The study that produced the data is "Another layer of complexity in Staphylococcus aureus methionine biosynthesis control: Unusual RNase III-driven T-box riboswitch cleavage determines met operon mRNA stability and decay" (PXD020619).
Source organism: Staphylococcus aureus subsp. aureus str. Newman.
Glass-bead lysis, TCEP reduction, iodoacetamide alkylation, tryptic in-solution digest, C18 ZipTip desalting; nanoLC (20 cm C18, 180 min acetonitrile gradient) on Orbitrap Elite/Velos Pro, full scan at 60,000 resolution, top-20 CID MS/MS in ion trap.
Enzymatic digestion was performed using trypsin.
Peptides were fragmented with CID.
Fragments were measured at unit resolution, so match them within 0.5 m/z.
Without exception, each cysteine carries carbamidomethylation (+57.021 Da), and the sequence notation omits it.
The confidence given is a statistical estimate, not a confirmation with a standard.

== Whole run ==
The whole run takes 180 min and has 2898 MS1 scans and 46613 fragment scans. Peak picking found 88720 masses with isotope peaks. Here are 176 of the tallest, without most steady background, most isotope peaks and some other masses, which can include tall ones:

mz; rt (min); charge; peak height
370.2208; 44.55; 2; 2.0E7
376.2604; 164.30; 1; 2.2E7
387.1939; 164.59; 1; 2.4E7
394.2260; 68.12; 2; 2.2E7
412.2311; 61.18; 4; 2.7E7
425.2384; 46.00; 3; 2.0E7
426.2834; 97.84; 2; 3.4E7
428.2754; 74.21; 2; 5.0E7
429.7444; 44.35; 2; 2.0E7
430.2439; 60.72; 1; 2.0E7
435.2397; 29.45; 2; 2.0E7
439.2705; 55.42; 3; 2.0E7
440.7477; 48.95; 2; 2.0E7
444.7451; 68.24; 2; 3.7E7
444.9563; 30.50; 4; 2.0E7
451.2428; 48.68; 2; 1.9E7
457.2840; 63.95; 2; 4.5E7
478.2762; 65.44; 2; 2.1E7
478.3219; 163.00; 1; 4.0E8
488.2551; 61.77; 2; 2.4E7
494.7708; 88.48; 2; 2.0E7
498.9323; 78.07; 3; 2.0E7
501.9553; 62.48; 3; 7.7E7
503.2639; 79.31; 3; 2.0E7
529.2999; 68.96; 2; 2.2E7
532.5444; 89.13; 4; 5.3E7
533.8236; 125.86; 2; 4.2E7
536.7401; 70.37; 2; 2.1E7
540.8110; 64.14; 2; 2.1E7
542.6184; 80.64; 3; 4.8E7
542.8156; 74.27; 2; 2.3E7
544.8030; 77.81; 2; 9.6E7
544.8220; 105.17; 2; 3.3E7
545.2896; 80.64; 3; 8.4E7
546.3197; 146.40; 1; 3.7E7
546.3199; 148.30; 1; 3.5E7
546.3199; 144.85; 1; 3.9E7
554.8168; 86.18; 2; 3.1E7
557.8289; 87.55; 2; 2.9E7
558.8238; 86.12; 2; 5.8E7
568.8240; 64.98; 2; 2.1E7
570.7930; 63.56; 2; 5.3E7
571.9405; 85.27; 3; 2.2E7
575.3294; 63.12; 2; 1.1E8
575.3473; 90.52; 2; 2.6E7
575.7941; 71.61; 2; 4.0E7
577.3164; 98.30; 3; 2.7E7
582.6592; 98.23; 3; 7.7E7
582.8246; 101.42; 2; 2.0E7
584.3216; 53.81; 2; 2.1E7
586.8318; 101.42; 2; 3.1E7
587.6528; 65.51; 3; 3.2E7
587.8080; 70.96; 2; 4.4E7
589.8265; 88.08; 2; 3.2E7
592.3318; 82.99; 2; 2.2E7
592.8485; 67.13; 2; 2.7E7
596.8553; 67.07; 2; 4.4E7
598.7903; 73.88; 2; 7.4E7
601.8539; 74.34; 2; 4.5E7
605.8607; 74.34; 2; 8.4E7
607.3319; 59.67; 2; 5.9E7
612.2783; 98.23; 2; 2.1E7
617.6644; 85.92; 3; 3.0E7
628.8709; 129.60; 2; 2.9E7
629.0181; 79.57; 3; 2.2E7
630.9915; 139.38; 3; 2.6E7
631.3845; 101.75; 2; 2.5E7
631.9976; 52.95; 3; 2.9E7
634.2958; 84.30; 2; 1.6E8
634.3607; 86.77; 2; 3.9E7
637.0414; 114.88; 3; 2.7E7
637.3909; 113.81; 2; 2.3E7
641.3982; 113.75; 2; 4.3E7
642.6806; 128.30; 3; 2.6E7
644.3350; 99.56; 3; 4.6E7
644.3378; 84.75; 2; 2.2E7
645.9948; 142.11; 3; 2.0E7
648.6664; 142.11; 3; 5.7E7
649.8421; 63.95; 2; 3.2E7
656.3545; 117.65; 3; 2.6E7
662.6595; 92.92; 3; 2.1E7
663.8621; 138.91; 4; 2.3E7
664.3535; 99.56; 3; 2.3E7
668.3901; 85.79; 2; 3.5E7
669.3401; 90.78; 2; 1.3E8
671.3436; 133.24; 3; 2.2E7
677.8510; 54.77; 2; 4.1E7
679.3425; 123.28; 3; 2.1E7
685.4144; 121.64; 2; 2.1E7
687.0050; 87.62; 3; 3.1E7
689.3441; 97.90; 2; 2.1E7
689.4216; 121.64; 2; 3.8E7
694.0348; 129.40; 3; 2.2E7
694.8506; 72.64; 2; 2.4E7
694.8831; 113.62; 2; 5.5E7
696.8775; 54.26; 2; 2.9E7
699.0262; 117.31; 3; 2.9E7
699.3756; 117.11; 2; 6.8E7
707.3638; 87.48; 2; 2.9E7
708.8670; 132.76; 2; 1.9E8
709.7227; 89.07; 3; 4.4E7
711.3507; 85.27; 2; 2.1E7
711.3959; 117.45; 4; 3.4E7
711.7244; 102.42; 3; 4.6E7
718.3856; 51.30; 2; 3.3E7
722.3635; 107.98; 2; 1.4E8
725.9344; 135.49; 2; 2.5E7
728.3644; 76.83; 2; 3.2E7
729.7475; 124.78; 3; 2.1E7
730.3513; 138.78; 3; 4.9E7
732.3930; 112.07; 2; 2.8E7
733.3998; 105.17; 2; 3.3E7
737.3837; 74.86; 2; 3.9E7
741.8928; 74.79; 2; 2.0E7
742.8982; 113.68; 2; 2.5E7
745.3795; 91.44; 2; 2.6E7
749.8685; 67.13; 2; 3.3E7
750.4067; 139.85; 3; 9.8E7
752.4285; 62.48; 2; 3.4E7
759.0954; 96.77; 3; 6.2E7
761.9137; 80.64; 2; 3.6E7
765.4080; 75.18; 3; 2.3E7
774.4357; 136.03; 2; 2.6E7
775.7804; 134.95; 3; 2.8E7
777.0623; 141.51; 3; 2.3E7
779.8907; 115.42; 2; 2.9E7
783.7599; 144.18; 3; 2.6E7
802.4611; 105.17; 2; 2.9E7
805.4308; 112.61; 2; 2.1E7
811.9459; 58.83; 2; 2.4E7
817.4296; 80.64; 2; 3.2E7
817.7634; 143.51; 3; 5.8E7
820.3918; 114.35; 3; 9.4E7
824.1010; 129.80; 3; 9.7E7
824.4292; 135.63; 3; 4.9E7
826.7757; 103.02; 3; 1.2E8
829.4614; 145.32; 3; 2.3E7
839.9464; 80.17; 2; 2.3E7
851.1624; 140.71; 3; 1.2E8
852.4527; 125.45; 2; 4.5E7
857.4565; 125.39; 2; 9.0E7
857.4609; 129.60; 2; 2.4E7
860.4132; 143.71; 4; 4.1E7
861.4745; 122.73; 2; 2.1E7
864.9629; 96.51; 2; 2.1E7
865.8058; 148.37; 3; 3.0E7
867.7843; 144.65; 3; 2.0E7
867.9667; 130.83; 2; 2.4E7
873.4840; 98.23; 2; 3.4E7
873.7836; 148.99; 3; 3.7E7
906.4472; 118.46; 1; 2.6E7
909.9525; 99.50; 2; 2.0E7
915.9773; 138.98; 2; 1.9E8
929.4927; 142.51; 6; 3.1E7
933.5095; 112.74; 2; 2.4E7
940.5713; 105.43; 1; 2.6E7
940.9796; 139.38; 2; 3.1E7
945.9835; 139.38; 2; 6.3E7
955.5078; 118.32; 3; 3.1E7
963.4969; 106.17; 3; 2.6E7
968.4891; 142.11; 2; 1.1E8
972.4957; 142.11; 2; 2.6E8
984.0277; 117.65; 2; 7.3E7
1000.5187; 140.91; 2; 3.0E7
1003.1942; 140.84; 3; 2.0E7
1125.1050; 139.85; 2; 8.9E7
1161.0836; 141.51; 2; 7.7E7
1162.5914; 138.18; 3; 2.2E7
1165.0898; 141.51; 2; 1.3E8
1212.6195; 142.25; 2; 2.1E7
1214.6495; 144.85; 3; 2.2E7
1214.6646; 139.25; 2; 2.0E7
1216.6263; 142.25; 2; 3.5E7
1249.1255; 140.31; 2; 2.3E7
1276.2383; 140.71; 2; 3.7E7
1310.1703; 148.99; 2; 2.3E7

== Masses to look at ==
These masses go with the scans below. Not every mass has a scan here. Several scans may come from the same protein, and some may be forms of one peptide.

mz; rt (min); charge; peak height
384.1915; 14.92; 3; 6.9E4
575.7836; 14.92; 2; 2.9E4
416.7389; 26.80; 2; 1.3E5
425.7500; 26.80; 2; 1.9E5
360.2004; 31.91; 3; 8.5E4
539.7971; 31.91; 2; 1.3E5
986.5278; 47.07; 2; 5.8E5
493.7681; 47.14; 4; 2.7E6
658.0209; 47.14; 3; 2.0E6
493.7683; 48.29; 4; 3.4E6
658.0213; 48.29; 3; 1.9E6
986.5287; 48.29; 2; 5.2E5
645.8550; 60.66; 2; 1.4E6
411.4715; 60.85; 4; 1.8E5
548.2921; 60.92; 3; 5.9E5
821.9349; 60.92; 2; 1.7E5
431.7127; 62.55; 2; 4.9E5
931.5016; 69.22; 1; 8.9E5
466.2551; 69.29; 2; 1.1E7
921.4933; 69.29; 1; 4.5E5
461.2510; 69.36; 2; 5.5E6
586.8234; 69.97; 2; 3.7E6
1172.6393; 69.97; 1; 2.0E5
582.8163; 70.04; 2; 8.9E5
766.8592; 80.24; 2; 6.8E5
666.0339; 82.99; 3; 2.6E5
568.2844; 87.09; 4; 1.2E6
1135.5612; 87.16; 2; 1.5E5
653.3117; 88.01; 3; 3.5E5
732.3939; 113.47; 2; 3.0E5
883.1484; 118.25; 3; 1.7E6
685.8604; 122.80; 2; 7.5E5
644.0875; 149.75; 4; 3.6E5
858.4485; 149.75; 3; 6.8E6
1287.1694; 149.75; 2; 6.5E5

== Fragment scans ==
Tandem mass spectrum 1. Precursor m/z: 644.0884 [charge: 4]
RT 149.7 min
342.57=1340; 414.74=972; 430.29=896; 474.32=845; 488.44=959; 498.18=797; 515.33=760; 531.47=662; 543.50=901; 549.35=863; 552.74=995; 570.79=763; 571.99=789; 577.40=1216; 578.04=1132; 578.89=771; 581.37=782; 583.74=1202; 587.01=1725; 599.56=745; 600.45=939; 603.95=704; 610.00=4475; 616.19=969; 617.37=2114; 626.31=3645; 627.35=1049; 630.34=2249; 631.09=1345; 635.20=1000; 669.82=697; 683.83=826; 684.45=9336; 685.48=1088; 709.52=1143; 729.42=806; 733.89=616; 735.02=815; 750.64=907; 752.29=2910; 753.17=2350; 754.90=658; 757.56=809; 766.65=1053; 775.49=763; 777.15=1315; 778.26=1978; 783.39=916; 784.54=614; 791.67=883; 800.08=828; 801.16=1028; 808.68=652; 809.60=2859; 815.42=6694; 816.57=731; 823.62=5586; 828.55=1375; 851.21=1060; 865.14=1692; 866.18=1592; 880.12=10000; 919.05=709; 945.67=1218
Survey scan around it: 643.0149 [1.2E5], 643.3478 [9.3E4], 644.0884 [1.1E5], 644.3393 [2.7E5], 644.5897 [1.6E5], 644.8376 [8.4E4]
Marked peaks: 684.45 y6 | 815.42 y7 +M | 800.08 y14(2+) | 600.45 b6 | 729.42 b7 +E | 828.55 b8 +V | 414.74 b8(2+) | 552.74 b10(2+) +FE | 617.37 b11(2+) +E | 709.52 b13(2+) +AI | 766.65 b14(2+) +N | 823.62 b15(2+) +N | 880.12 b16(2+) +I | 945.67 b17(2+) +M | 626.31 y11-H2O(2+) | 488.44 y4 or b9(2+) | 685.48 y6 isotope | 816.57 y7 isotope
Best candidate: SGRDALEVFEEAINNIMPVLEVK [near certain]

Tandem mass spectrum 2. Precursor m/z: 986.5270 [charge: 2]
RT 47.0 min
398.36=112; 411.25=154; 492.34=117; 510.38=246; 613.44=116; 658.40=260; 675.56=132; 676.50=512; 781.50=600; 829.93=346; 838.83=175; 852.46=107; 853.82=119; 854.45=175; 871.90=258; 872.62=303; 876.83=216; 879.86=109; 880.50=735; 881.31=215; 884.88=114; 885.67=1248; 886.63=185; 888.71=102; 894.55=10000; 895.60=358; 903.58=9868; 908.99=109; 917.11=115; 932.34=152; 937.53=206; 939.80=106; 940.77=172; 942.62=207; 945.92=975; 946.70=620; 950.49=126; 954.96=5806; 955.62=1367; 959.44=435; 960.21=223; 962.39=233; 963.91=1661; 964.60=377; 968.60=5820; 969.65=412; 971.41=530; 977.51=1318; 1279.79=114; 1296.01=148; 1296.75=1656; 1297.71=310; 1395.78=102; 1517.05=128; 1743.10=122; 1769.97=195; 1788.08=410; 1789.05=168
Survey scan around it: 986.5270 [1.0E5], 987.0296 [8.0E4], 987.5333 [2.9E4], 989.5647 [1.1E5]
Marked peaks: 676.50 y5 | 903.58 y16(2+) | 872.62 b8 | 971.41 b9 +V | 1296.75 b12 +PVE | 1395.78 b13 +V | 781.50 b14(2+) +R(+10) | 829.93 b15(2+) +P | 658.40 y5-H2O | 885.67 b16-H2O(2+) | 894.55 b16(2+) or y16-H2O(2+) | 977.51 p-H2O(2+) | 1297.71 b12 isotope
Best candidate: R(+10)VGGSNYQVPVEVR(+10)PER(+10) [near certain]

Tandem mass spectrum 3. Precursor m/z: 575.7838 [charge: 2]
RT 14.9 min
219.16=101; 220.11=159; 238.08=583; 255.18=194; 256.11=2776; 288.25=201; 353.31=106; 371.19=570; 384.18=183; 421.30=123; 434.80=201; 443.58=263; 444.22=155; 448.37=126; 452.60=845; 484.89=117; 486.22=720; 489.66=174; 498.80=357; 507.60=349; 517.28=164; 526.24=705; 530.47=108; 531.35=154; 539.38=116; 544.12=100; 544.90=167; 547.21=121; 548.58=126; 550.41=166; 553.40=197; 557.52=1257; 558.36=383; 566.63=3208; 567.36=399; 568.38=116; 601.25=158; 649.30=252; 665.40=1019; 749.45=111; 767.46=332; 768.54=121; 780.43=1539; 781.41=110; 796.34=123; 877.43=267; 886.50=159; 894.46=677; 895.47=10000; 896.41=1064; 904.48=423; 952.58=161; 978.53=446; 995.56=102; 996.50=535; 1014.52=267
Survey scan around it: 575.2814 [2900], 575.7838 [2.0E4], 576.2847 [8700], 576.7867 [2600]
Marked peaks: 256.11 y2 +TK(+8) | 371.19 y3 +D | 486.22 y4 +D | 767.46 y6 +R(+10)D | 904.48 y7 +H | 452.60 y7(2+) | 526.24 y8(2+) +F | 665.40 b5 | 780.43 b6 +D | 895.47 b7 +D | 996.50 b8 +T | 498.80 b8(2+) | 877.43 b7-H2O | 978.53 b8-H2O | 566.63 p-H2O(2+) | 768.54 y6 isotope | 781.41 b6 isotope | 896.41 b7 isotope
Best candidate: VFHR(+10)DDDTK(+8) [near certain]

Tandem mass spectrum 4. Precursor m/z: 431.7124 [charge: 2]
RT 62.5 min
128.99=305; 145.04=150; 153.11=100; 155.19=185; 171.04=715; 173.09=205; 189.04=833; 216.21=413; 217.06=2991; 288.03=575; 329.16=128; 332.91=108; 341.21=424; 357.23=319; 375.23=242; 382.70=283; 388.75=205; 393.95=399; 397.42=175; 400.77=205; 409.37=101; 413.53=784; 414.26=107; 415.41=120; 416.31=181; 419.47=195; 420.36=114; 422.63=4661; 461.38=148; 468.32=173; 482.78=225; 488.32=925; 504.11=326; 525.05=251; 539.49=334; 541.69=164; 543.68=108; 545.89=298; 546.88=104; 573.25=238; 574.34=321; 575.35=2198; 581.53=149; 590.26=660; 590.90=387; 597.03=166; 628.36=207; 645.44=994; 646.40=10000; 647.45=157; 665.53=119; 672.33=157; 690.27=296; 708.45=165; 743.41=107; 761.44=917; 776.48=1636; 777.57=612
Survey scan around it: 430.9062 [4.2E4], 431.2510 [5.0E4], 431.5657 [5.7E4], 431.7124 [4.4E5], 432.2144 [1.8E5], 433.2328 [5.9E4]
Marked peaks: 341.21 y2 +WK(+8) | 488.32 y3 +F | 575.35 y4 +S | 646.40 y5 +A | 761.44 y6 +D | 217.06 b2 +TD | 375.23 b4 +AS | 628.36 y5-H2O | 357.23 b4-H2O | 690.27 b6-H2O | 189.04 a2 | 422.63 p-H2O(2+) | 647.45 y5 isotope
Best candidate: TDASFWK(+8) [near certain]

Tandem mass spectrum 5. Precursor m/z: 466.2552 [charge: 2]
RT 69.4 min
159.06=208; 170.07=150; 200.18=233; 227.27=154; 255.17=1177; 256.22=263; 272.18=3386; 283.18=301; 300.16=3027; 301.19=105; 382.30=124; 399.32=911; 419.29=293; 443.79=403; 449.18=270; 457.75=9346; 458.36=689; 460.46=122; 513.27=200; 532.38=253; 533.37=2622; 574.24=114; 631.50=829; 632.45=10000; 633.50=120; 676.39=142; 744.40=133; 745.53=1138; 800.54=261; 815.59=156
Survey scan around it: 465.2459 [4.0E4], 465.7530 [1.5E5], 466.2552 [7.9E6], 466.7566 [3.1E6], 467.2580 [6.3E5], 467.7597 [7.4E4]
Marked peaks: 256.22 y2 +AR(+10) | 419.29 y3 +Y | 533.37 y4 +N | 632.45 y5 +V | 745.53 y6 +L | 300.16 b2 +WL | 399.32 b3 +V | 676.39 b5 +NY | 283.18 b2-NH3 | 272.18 a2 | 633.50 y5 isotope
Best candidate: WLVNYAR(+10) [near certain]

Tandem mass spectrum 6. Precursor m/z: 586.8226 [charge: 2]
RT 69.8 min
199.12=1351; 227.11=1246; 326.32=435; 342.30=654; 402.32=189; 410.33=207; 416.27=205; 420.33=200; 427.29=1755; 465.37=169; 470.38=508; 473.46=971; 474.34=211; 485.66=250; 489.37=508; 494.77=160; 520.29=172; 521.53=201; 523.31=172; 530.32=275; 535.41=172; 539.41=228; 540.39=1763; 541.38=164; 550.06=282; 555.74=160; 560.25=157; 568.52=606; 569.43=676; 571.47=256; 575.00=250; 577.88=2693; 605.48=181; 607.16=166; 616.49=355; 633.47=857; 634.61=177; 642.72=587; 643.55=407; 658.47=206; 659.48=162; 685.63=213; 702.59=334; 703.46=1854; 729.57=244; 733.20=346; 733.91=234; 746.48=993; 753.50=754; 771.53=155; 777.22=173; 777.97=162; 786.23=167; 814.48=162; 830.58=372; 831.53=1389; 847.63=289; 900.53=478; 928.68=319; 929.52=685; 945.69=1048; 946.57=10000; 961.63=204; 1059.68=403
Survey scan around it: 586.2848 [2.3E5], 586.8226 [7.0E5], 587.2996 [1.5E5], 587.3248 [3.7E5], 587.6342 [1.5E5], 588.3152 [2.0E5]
Marked peaks: 326.32 y3 +NGK(+8) | 427.29 y4 +T | 540.39 y5 +L | 703.46 y6 +Y | 831.53 y7 +Q | 416.27 y7(2+) | 946.57 y8 +D | 1059.68 y9 +I | 530.32 y9(2+) | 227.11 b2 +LI | 342.30 b3 +D | 470.38 b4 +Q | 633.47 b5 +Y | 746.48 b6 +L | 847.63 b7 +T | 961.63 b8 +N | 410.33 y4-NH3 | 929.52 y8-NH3 | 616.49 b5-NH3 | 729.57 b6-NH3 | 830.58 b7-NH3 | 199.12 a2 | 577.88 p-H2O(2+) | 541.38 y5 isotope | 634.61 b5 isotope
Best candidate: LIDQYLTNGK(+8) [near certain]

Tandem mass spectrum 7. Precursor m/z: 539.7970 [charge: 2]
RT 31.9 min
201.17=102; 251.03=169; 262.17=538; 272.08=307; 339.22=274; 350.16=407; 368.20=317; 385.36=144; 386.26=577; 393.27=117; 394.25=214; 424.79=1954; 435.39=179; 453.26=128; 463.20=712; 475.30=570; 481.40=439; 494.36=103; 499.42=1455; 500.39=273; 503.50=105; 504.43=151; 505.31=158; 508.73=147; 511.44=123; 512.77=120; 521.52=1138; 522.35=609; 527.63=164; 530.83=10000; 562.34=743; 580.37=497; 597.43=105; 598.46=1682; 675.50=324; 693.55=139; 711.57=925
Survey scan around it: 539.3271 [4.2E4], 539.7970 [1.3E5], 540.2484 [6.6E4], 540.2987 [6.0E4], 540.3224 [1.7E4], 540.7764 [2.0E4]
Marked peaks: 386.26 y3 +SNR(+10) | 499.42 y4 +I | 598.46 y5 +V | 711.57 y6 +L | 424.79 y7(2+) +H | 475.30 y8(2+) +T | 580.37 b5 | 350.16 b3-H2O | 562.34 b5-H2O | 675.50 b6-H2O | 530.83 p-H2O(2+) | 500.39 y4 isotope
Best candidate: ETHLVISNR(+10) [near certain]

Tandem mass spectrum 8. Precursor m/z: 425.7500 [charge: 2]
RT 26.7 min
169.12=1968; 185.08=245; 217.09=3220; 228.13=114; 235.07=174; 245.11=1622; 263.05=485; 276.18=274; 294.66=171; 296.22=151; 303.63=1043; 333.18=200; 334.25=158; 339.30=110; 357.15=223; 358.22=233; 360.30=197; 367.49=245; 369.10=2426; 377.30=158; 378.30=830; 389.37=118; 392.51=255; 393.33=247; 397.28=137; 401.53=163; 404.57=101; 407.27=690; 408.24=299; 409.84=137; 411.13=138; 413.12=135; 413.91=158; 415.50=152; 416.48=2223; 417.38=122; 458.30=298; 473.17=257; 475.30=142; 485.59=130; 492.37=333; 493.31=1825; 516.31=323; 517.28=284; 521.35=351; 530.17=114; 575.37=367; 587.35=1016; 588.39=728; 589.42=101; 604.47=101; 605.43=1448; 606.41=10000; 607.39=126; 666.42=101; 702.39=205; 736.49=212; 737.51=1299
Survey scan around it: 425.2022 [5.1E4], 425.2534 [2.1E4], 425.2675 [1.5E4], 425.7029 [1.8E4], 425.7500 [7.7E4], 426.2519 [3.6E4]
Marked peaks: 185.08 y1 +R(+10) | 378.30 y3 +GK(+8) | 493.31 y4 +D | 606.41 y5 +L | 303.63 y5(2+) | 737.51 y6 +M | 369.10 y6(2+) | 245.11 b2 +IM | 358.22 b3 +L | 473.17 b4 +D | 217.09 a2 | 607.39 y5 isotope
Best candidate: IMLDGK(+8)R(+10) [near certain]

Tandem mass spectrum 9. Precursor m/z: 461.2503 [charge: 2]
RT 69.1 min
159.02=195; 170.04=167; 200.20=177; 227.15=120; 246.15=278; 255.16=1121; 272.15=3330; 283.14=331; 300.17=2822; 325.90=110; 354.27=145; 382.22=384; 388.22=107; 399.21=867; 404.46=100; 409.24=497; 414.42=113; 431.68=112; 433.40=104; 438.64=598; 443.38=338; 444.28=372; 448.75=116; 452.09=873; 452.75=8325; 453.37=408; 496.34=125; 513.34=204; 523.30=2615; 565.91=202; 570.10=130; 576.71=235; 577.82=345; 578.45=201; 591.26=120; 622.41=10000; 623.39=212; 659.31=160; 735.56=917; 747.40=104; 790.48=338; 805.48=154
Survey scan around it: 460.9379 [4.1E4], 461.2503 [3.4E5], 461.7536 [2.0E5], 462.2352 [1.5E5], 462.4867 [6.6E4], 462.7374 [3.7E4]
Compared with scan 5, the neutral mass is about 10.01 Da lighter. Recurring here: scan 5's b2 and b3. Shifted by that mass: scan 5's y2 to 246.15, y3 to 409.24, y4 to 523.30, y5 to 622.41, y6 to 735.56.
Marked peaks: 246.15 y2 +AR | 409.24 y3 +Y | 523.30 y4 +N | 622.41 y5 +V | 735.56 y6 +L | 300.17 b2 +WL | 399.21 b3 +V | 513.34 b4 +N | 747.40 b6 +YA | 283.14 b2-NH3 | 382.22 b3-NH3 | 272.15 a2 | 452.09 p-H2O(2+) | 623.39 y5 isotope
Best candidate: WLVNYAR [near certain]

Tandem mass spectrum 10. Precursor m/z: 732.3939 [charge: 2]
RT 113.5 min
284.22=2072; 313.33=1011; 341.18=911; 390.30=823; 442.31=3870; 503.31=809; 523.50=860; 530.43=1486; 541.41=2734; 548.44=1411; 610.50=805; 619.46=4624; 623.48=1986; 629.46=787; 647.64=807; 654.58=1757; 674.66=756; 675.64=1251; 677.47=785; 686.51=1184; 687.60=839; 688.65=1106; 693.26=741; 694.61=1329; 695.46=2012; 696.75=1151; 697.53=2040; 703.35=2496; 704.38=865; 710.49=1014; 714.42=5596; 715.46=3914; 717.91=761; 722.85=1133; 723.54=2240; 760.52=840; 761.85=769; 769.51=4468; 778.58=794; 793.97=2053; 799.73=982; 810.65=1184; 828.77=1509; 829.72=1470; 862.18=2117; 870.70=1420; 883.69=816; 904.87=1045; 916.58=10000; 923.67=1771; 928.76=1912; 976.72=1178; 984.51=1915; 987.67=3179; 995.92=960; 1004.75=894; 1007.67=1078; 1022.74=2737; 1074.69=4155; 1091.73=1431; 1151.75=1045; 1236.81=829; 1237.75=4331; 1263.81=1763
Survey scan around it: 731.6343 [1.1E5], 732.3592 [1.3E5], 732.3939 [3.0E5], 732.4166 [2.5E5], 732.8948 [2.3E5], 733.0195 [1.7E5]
Marked peaks: 313.33 y2 +QR(+10) | 442.31 y3 +E | 541.41 y4 +V | 654.58 y5 +L | 769.51 y6 +D | 916.58 y7 +F | 987.67 y8 +A | 1074.69 y9 +S | 1237.75 y10 +Y | 619.46 y10(2+) | 390.30 b3 +ILY | 548.44 b5 +SA | 695.46 b6 +F | 810.65 b7 +D | 923.67 b8 +L | 1022.74 b9 +V | 1151.75 b10 +E | 530.43 b5-H2O | 677.47 b6-H2O | 1004.75 b9-H2O | 723.54 p-H2O(2+)
Best candidate: ILYSAFDLVEQR(+10) [near certain]

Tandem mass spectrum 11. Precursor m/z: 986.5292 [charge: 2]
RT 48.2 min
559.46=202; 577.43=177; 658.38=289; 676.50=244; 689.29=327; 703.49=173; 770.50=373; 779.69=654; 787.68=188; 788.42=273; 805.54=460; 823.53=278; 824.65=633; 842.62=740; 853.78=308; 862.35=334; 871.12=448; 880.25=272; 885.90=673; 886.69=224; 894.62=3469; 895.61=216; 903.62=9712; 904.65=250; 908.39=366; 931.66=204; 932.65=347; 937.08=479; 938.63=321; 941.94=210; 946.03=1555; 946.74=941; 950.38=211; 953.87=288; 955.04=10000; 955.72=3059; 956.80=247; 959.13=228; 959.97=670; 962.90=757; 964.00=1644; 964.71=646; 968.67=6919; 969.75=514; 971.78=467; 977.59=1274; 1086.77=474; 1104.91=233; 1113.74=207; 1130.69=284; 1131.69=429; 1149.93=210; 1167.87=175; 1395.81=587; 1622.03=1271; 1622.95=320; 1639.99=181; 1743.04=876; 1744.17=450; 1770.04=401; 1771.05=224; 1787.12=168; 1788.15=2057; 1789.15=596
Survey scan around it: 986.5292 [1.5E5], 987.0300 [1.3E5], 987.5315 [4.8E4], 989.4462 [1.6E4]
Marked peaks: 577.43 y4 | 842.62 y6 +VR(+10) | 971.78 y7 +E | 1167.87 y9 +PV | 779.69 y12(2+) +YQV | 880.25 y14(2+) +SN | 805.54 b8 | 1130.69 b11 +PVE | 1395.81 b13 +VR(+10) | 1622.03 b15 +PE | 1788.15 b16 +R(+10) | 894.62 b16(2+) | 559.46 y4-H2O | 824.65 y6-H2O | 1149.93 y9-H2O | 787.68 b8-H2O | 788.42 b8-NH3 | 1113.74 b11-NH3 | 1770.04 b16-H2O | 977.59 p-H2O(2+) | 1622.95 b15 isotope | 1789.15 b16 isotope
Best candidate: VGGSNYQVPVEVR(+10)PER(+10)R(+10) [near certain]

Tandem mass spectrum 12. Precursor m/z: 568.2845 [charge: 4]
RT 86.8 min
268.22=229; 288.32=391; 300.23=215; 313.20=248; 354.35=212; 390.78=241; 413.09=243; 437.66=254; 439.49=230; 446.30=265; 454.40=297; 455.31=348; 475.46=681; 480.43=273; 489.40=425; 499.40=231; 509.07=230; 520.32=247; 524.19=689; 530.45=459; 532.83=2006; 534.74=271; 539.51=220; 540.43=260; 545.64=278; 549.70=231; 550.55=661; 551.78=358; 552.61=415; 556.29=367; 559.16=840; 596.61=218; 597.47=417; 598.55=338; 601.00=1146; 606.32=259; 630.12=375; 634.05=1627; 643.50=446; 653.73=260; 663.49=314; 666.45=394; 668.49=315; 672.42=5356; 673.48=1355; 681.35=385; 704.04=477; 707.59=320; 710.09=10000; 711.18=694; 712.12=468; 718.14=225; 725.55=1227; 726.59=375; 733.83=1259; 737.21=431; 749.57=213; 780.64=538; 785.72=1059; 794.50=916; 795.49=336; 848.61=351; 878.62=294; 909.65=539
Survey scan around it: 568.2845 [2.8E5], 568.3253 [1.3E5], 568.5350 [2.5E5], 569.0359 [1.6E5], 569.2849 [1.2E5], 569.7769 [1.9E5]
Marked peaks: 499.40 y4 | 848.61 y7 +HLV | 672.42 y11(2+)
Best candidate: DHPDYADLEK(+8)ETHLVISNR(+10) [near certain]

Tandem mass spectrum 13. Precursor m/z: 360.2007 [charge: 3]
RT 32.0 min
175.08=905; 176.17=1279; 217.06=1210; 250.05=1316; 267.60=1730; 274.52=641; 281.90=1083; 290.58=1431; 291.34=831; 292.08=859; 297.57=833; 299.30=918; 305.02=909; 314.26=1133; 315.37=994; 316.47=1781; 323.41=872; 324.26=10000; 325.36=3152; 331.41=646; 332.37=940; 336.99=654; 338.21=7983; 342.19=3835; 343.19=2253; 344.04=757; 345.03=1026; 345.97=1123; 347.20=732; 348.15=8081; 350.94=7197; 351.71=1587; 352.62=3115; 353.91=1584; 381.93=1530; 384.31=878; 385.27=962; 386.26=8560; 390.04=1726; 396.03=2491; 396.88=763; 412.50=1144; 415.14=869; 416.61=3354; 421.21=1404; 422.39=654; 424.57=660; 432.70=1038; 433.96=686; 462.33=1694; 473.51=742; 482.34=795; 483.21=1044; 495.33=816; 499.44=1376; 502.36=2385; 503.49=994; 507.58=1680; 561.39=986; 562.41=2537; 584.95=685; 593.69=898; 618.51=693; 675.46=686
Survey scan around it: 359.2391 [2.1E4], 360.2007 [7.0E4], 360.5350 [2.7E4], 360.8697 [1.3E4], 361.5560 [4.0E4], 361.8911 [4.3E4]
Marked peaks: 299.30 y2 +NR(+10) | 386.26 y3 +S | 482.34 y4-NH3 | 675.46 b6-H2O | 338.21 b6-H2O(2+) | 290.58 b5(2+) or y5-H2O(2+)
Best candidate: ETHLVISNR(+10) [very likely]

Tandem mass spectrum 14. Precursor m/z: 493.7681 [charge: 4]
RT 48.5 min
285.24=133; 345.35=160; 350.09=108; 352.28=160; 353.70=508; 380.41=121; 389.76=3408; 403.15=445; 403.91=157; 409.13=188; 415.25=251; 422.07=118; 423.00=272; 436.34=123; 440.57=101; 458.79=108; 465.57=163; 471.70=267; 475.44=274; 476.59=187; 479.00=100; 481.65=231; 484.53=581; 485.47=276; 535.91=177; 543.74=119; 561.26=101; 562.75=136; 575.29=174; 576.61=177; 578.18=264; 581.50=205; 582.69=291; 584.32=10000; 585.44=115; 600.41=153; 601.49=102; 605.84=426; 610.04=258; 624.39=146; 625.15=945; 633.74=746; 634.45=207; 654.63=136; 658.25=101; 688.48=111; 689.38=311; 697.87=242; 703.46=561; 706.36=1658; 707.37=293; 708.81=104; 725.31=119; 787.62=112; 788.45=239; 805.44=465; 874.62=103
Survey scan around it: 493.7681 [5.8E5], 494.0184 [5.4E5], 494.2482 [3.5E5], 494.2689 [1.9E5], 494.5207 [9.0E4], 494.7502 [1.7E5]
Marked peaks: 584.32 y9(2+) | 389.76 y9(3+) | 697.87 y11(2+) +QV | 415.25 b5 | 578.18 b6 +Y | 706.36 b7 +Q | 805.44 b8 +V | 788.45 b8-NH3 | 625.15 y16(3+) or y10-H2O(2+) | 707.37 b7 isotope
Best candidate: VGGSNYQVPVEVR(+10)PER(+10)R(+10) [near certain]

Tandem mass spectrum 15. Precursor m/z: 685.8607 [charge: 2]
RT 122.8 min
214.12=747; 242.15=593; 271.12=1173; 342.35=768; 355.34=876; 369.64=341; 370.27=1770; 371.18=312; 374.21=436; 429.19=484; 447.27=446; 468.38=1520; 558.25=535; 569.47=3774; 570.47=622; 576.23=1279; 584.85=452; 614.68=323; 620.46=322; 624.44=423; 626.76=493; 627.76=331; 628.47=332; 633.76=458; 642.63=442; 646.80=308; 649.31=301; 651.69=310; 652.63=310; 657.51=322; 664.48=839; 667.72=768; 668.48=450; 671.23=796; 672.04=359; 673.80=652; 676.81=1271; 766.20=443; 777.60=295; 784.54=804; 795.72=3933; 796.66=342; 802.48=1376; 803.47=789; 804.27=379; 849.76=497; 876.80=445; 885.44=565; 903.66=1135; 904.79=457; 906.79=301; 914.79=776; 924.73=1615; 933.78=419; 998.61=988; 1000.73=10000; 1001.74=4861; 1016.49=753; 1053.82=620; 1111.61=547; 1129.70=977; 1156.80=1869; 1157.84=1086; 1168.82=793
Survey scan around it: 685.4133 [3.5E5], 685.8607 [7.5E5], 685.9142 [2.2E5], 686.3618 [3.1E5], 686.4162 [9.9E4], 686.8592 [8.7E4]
Marked peaks: 242.15 y2 +SK(+8) | 355.34 y3 +L | 468.38 y4 +L | 569.47 y5 +T | 795.72 y7 +LL | 924.73 y8 +E | 1053.82 y9 +E | 1168.82 y10 +D | 447.27 b4 | 576.23 b5 +E | 802.48 b7 +LL | 903.66 b8 +T | 1016.49 b9 +L | 1129.70 b10 +L | 664.48 y6-H2O | 777.60 y7-H2O | 906.79 y8-H2O | 429.19 b4-H2O | 558.25 b5-H2O | 784.54 b7-H2O | 885.44 b8-H2O | 998.61 b9-H2O | 1111.61 b10-H2O | 676.81 p-H2O(2+) | 570.47 y5 isotope | 796.66 y7 isotope | 803.47 b7 isotope | 904.79 b8 isotope
Best candidate: SDDEELLTLLSK(+8) [near certain]

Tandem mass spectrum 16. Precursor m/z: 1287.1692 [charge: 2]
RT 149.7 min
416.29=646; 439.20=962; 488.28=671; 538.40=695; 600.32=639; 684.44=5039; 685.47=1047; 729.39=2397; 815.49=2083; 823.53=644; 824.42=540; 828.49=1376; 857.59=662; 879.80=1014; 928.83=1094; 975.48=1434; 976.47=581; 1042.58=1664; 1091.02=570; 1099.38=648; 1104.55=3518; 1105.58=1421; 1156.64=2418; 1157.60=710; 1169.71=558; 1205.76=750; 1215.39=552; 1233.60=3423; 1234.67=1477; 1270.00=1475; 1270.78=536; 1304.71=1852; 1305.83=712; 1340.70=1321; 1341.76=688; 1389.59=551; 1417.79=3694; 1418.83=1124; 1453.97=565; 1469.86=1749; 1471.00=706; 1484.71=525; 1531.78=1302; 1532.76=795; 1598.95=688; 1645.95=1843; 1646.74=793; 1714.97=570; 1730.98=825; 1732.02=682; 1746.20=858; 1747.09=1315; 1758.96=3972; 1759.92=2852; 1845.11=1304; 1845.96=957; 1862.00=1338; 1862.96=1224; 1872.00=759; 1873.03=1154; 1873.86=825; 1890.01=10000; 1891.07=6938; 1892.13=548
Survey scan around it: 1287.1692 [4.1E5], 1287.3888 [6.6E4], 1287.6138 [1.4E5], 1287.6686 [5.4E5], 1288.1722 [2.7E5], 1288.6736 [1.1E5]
Same neutral mass as scan 1, at another charge and at about the same time. Recurring here: scan 1's b6, b7, b8, b15(2+), y6 and y7.
Marked peaks: 488.28 y4 | 684.44 y6 +PV | 815.49 y7 +M | 1042.58 y9 +NI | 1156.64 y10 +N | 1340.70 y12 +AI | 1469.86 y13 +E | 1598.95 y14 +E | 1845.11 y16 +VF | 1215.39 y21(2+) | 416.29 b4 | 600.32 b6 +AL | 729.39 b7 +E | 828.49 b8 +V | 975.48 b9 +F | 1104.55 b10 +E | 1233.60 b11 +E | 1304.71 b12 +A | 1417.79 b13 +I | 1531.78 b14 +N | 1645.95 b15 +N | 823.53 b15(2+) | 1758.96 b16 +I | 1890.01 b17 +M | 1872.00 b17-H2O | 685.47 y6 isotope | 976.47 b9 isotope | 1105.58 b10 isotope | 1157.60 y10 isotope | 1234.67 b11 isotope | 1305.83 b12 isotope | 1341.76 y12 isotope | 1418.83 b13 isotope | 1471.00 y13 isotope | 1532.76 b14 isotope | 1759.92 b16 isotope | 1845.96 y16 isotope | 1891.07 b17 isotope
Best candidate: SGRDALEVFEEAINNIMPVLEVK [near certain]

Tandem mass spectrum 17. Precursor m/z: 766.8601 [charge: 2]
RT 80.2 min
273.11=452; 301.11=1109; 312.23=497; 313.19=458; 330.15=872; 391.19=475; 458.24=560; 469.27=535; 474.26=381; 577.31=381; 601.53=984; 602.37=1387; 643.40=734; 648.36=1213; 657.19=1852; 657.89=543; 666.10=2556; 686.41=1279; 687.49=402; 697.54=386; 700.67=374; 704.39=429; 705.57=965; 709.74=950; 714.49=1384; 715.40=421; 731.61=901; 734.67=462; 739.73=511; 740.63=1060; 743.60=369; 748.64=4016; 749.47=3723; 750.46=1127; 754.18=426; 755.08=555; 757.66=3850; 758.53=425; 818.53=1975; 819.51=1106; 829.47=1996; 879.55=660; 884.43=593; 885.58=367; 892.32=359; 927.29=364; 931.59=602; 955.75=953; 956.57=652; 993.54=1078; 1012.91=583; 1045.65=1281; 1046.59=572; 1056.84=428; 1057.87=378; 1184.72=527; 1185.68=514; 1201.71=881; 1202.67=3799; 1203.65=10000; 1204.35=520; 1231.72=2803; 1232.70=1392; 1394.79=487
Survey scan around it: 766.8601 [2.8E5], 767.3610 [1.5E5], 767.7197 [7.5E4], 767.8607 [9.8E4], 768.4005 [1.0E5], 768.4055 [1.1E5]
Marked peaks: 474.26 y4 | 879.55 y7 +EYI | 993.54 y8 +N | 1203.65 y10 +PL | 602.37 y10(2+) | 330.15 b3 +NSQ | 1231.72 b11 | 312.23 b3-H2O | 757.66 p-H2O(2+) | 1232.70 b11 isotope
Best candidate: NSQPLNEYIDGM(ox)K(+8) [near certain]

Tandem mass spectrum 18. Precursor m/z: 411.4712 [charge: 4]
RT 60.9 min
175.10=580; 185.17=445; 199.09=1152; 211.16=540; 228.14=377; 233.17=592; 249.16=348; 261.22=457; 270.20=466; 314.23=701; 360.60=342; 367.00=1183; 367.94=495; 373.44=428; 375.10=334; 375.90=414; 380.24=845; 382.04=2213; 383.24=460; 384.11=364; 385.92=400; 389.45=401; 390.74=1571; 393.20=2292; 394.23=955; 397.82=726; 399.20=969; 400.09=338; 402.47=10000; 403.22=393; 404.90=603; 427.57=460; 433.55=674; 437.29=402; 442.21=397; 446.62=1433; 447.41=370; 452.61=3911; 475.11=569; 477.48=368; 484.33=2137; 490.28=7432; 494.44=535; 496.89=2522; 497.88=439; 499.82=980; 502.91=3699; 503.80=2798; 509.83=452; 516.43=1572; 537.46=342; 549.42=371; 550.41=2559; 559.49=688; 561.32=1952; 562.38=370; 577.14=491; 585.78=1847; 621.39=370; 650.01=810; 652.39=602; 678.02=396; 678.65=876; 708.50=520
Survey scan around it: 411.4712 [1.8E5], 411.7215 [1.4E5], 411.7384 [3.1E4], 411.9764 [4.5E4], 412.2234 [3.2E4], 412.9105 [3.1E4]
Marked peaks: 499.82 y8(2+) | 550.41 y9(2+) +T | 585.78 y10(2+) +A | 650.01 y12(2+) +GA | 678.65 y13(2+) +G | 452.61 y13(3+) | 490.28 y14(3+) +I | 175.10 b2 +SS | 402.47 b5 +IGG | 496.89 b11-H2O(2+) or b15(3+)
Best candidate: SSIGGAATDLHDHLIK(+8) [near certain]

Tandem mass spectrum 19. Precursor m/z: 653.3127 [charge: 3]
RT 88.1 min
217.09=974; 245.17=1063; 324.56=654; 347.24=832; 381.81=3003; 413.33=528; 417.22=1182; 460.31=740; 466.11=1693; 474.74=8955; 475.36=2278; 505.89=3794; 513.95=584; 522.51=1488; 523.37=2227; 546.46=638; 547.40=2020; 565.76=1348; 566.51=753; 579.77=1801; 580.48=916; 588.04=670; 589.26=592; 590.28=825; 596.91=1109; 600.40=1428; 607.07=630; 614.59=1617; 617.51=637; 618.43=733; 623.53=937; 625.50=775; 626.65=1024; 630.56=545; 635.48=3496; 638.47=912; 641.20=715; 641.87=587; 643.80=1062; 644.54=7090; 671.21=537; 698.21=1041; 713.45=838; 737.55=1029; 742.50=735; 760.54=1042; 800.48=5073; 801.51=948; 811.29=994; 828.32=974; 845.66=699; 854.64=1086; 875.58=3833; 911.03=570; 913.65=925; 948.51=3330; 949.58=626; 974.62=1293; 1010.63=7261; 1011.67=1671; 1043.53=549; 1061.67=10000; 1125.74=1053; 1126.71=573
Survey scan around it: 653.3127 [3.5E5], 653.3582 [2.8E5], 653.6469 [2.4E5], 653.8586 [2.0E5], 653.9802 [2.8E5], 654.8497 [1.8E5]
Marked peaks: 600.40 y4 | 713.45 y5 +I | 800.48 y6 +S | 913.65 y7 +I | 1010.63 y8 +P | 505.89 y8(2+) | 1125.74 y9 +D | 854.64 y14(2+) | 911.03 y15(2+) +L | 381.81 b6(2+) | 417.22 b7(2+) +A | 948.51 b8 +D | 474.74 b8(2+) | 523.37 b9(2+) +P | 579.77 b10(2+) +I | 623.53 b11(2+) +S | 737.55 b13(2+) +ID | 811.29 b14(2+) +F | 845.66 y14-H2O(2+) | 614.59 b11-H2O(2+) | 801.51 y6 isotope | 949.58 b8 isotope | 1011.67 y8 isotope | 1126.71 y9 isotope
Best candidate: HLEMHNADPISIDFYR [near certain]

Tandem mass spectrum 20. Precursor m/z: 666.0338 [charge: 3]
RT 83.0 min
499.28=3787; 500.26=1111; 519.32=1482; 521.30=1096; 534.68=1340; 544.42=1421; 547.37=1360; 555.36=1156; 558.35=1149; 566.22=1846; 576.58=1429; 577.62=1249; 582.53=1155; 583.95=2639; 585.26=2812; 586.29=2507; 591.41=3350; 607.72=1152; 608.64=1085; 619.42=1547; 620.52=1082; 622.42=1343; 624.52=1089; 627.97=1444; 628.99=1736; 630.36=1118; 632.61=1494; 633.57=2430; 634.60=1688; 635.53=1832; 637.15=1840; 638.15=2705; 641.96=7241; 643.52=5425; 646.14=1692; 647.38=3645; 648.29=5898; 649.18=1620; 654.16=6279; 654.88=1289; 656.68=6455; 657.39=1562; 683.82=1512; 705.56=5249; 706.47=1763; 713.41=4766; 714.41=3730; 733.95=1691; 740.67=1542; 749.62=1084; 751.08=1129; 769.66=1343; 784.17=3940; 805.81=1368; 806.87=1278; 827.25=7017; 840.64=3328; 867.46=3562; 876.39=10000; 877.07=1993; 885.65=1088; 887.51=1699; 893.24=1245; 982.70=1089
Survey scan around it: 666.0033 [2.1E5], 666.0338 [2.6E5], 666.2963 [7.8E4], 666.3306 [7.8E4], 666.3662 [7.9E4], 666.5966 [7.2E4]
Marked peaks: 499.28 y4 | 713.41 y6 +TL | 555.36 y10(2+) | 619.42 y11(2+) +K | 733.95 y13(2+) +TQ | 769.66 y14(2+) +A | 827.25 y15(2+) +D | 876.39 y16(2+) +V | 887.51 b8 | 749.62 b14(2+) | 500.26 y4 isotope
Best candidate: MIVDATQKPIGETLPINR [near certain]

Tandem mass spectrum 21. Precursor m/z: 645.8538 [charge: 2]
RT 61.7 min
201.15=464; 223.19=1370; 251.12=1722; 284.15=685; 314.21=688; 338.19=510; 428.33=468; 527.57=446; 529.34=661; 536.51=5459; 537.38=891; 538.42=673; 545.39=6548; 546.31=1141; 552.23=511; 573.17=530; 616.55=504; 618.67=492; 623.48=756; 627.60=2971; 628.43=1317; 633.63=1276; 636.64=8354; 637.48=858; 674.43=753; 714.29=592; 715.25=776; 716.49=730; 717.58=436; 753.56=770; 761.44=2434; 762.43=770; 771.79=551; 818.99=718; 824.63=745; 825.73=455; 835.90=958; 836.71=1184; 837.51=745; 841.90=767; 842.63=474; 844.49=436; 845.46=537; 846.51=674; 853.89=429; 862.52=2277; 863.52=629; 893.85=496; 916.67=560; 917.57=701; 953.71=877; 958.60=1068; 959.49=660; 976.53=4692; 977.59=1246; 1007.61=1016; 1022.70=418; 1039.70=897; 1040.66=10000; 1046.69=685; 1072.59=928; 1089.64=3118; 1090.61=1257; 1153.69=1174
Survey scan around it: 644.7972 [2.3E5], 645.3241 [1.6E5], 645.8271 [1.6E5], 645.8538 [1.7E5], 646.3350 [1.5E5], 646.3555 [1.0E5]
Marked peaks: 284.15 y2 +VR(+10) | 753.56 y6 | 824.63 y7 +A | 953.71 y8 +E | 1040.66 y9 +S | 1153.69 y10 +I | 251.12 b2 +HI | 338.19 b3 +S | 1007.61 b9 | 1022.70 y9-H2O | 1089.64 b10-NH3 | 223.19 a2 | 636.64 p-H2O(2+) | 825.73 y7 isotope | 1090.61 b10-NH3 isotope
Best candidate: HISEALNLEVR(+10) [near certain]

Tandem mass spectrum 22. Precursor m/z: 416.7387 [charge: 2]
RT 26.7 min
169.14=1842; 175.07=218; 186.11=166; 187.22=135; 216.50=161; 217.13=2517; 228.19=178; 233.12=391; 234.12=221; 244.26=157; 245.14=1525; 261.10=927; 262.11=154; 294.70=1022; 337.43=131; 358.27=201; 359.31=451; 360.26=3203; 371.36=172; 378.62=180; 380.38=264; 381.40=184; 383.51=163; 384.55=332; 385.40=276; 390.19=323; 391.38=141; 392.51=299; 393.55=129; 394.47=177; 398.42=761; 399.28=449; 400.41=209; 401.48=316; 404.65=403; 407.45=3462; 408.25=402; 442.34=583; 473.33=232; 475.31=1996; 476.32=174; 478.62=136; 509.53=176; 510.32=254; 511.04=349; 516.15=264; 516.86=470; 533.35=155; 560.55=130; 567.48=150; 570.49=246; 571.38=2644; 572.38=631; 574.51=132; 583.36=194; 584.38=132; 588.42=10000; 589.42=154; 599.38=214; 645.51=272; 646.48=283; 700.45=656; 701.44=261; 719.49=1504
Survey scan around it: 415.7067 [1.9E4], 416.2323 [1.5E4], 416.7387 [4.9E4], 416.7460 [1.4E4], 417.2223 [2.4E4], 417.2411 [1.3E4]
Against scan 8, the neutral mass is about 18.02 Da lighter. The peaks in common include that scan's b2, b3 and b4. Moved by the same mass, divided by the ion's charge: that scan's y3 to 360.26, y4 to 475.31, y5 to 588.42, y5(2+) to 294.70, y6 to 719.49.
Marked peaks: 175.07 y1 +R | 360.26 y3 +GK | 475.31 y4 +D | 588.42 y5 +L | 294.70 y5(2+) | 719.49 y6 +M | 245.14 b2 +IM | 358.27 b3 +L | 473.33 b4 +D | 571.38 y5-NH3 | 217.13 a2 | 407.45 p-H2O(2+) | 476.32 y4 isotope | 572.38 y5-NH3 isotope | 589.42 y5 isotope
Best candidate: IMLDGKR [very likely]

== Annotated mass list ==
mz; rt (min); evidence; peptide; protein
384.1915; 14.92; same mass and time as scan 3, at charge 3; VFHR(+10)DDDTK(+8); Thioredoxin (W8UWE2)
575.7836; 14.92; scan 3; VFHR(+10)DDDTK(+8); Thioredoxin (W8UWE2)
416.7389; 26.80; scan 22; IMLDGKR; rpsG
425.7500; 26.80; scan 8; IMLDGK(+8)R(+10); rpsG
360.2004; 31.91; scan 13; ETHLVISNR(+10); Thioredoxin (W8UWE2)
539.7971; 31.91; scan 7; ETHLVISNR(+10); Thioredoxin (W8UWE2)
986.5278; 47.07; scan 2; R(+10)VGGSNYQVPVEVR(+10)PER(+10); rpsG
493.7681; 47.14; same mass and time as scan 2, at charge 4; R(+10)VGGSNYQVPVEVR(+10)PER(+10); rpsG
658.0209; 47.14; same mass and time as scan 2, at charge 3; R(+10)VGGSNYQVPVEVR(+10)PER(+10); rpsG
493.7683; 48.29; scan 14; VGGSNYQVPVEVR(+10)PER(+10)R(+10); rpsG
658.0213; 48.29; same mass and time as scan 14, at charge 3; VGGSNYQVPVEVR(+10)PER(+10)R(+10); rpsG
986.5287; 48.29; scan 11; VGGSNYQVPVEVR(+10)PER(+10)R(+10); rpsG
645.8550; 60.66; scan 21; HISEALNLEVR(+10); Thioredoxin (W8UWE2)
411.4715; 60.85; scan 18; SSIGGAATDLHDHLIK(+8); Haloacid dehalogenase-like hydrolase (A0A0H3KIF3)
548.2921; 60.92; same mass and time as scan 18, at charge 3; SSIGGAATDLHDHLIK(+8); Haloacid dehalogenase-like hydrolase (A0A0H3KIF3)
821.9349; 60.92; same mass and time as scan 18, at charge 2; SSIGGAATDLHDHLIK(+8); Haloacid dehalogenase-like hydrolase (A0A0H3KIF3)
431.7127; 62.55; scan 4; TDASFWK(+8); Thioredoxin (W8UWE2)
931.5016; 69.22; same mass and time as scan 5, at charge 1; WLVNYAR(+10); rpsG
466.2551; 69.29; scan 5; WLVNYAR(+10); rpsG
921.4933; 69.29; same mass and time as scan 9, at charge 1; WLVNYAR; rpsG
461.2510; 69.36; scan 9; WLVNYAR; rpsG
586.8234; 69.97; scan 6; LIDQYLTNGK(+8); Thioredoxin (W8UWE2)
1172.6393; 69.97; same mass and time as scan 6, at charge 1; LIDQYLTNGK(+8); Thioredoxin (W8UWE2)
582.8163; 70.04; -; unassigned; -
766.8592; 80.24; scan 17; NSQPLNEYIDGM(ox)K(+8); Thioredoxin (W8UWE2)
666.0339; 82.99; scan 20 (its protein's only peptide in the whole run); MIVDATQKPIGETLPINR; glnR (rests on one peptide)
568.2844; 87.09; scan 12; DHPDYADLEK(+8)ETHLVISNR(+10); Thioredoxin (W8UWE2)
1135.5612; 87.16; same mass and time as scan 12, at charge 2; DHPDYADLEK(+8)ETHLVISNR(+10); Thioredoxin (W8UWE2)
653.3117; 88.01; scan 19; HLEMHNADPISIDFYR; Haloacid dehalogenase-like hydrolase (A0A0H3KIF3)
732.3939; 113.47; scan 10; ILYSAFDLVEQR(+10); rpsG
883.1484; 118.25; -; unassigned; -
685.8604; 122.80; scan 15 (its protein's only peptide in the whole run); SDDEELLTLLSK(+8); hemC (rests on one peptide)
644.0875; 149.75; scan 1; SGRDALEVFEEAINNIMPVLEVK; rpsG
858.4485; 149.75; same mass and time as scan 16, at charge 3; SGRDALEVFEEAINNIMPVLEVK; rpsG
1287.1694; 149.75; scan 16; SGRDALEVFEEAINNIMPVLEVK; rpsG

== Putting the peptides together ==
- Scans 1, 2, 5, 8, 9, 10, 11, 14, 16 and 22: 6 peptides of Small ribosomal subunit protein uS7 (rpsG, A6QEJ8). These scans cover residues 30-36, 42-76, 79-96 and 103-109 of its 156 residues.
- Scans 3, 4, 6, 7, 12, 13, 17 and 21: 7 peptides of Thioredoxin (ACR79_12645, W8UWE2). These scans cover residues 10-22, 75-104, 147-165 and 168-174 of its 187 residues.
- Scans 18 and 19: 2 peptides of Haloacid dehalogenase-like hydrolase (NWMN_2221, A0A0H3KIF3). These scans cover residues 27-58 of its 211 residues.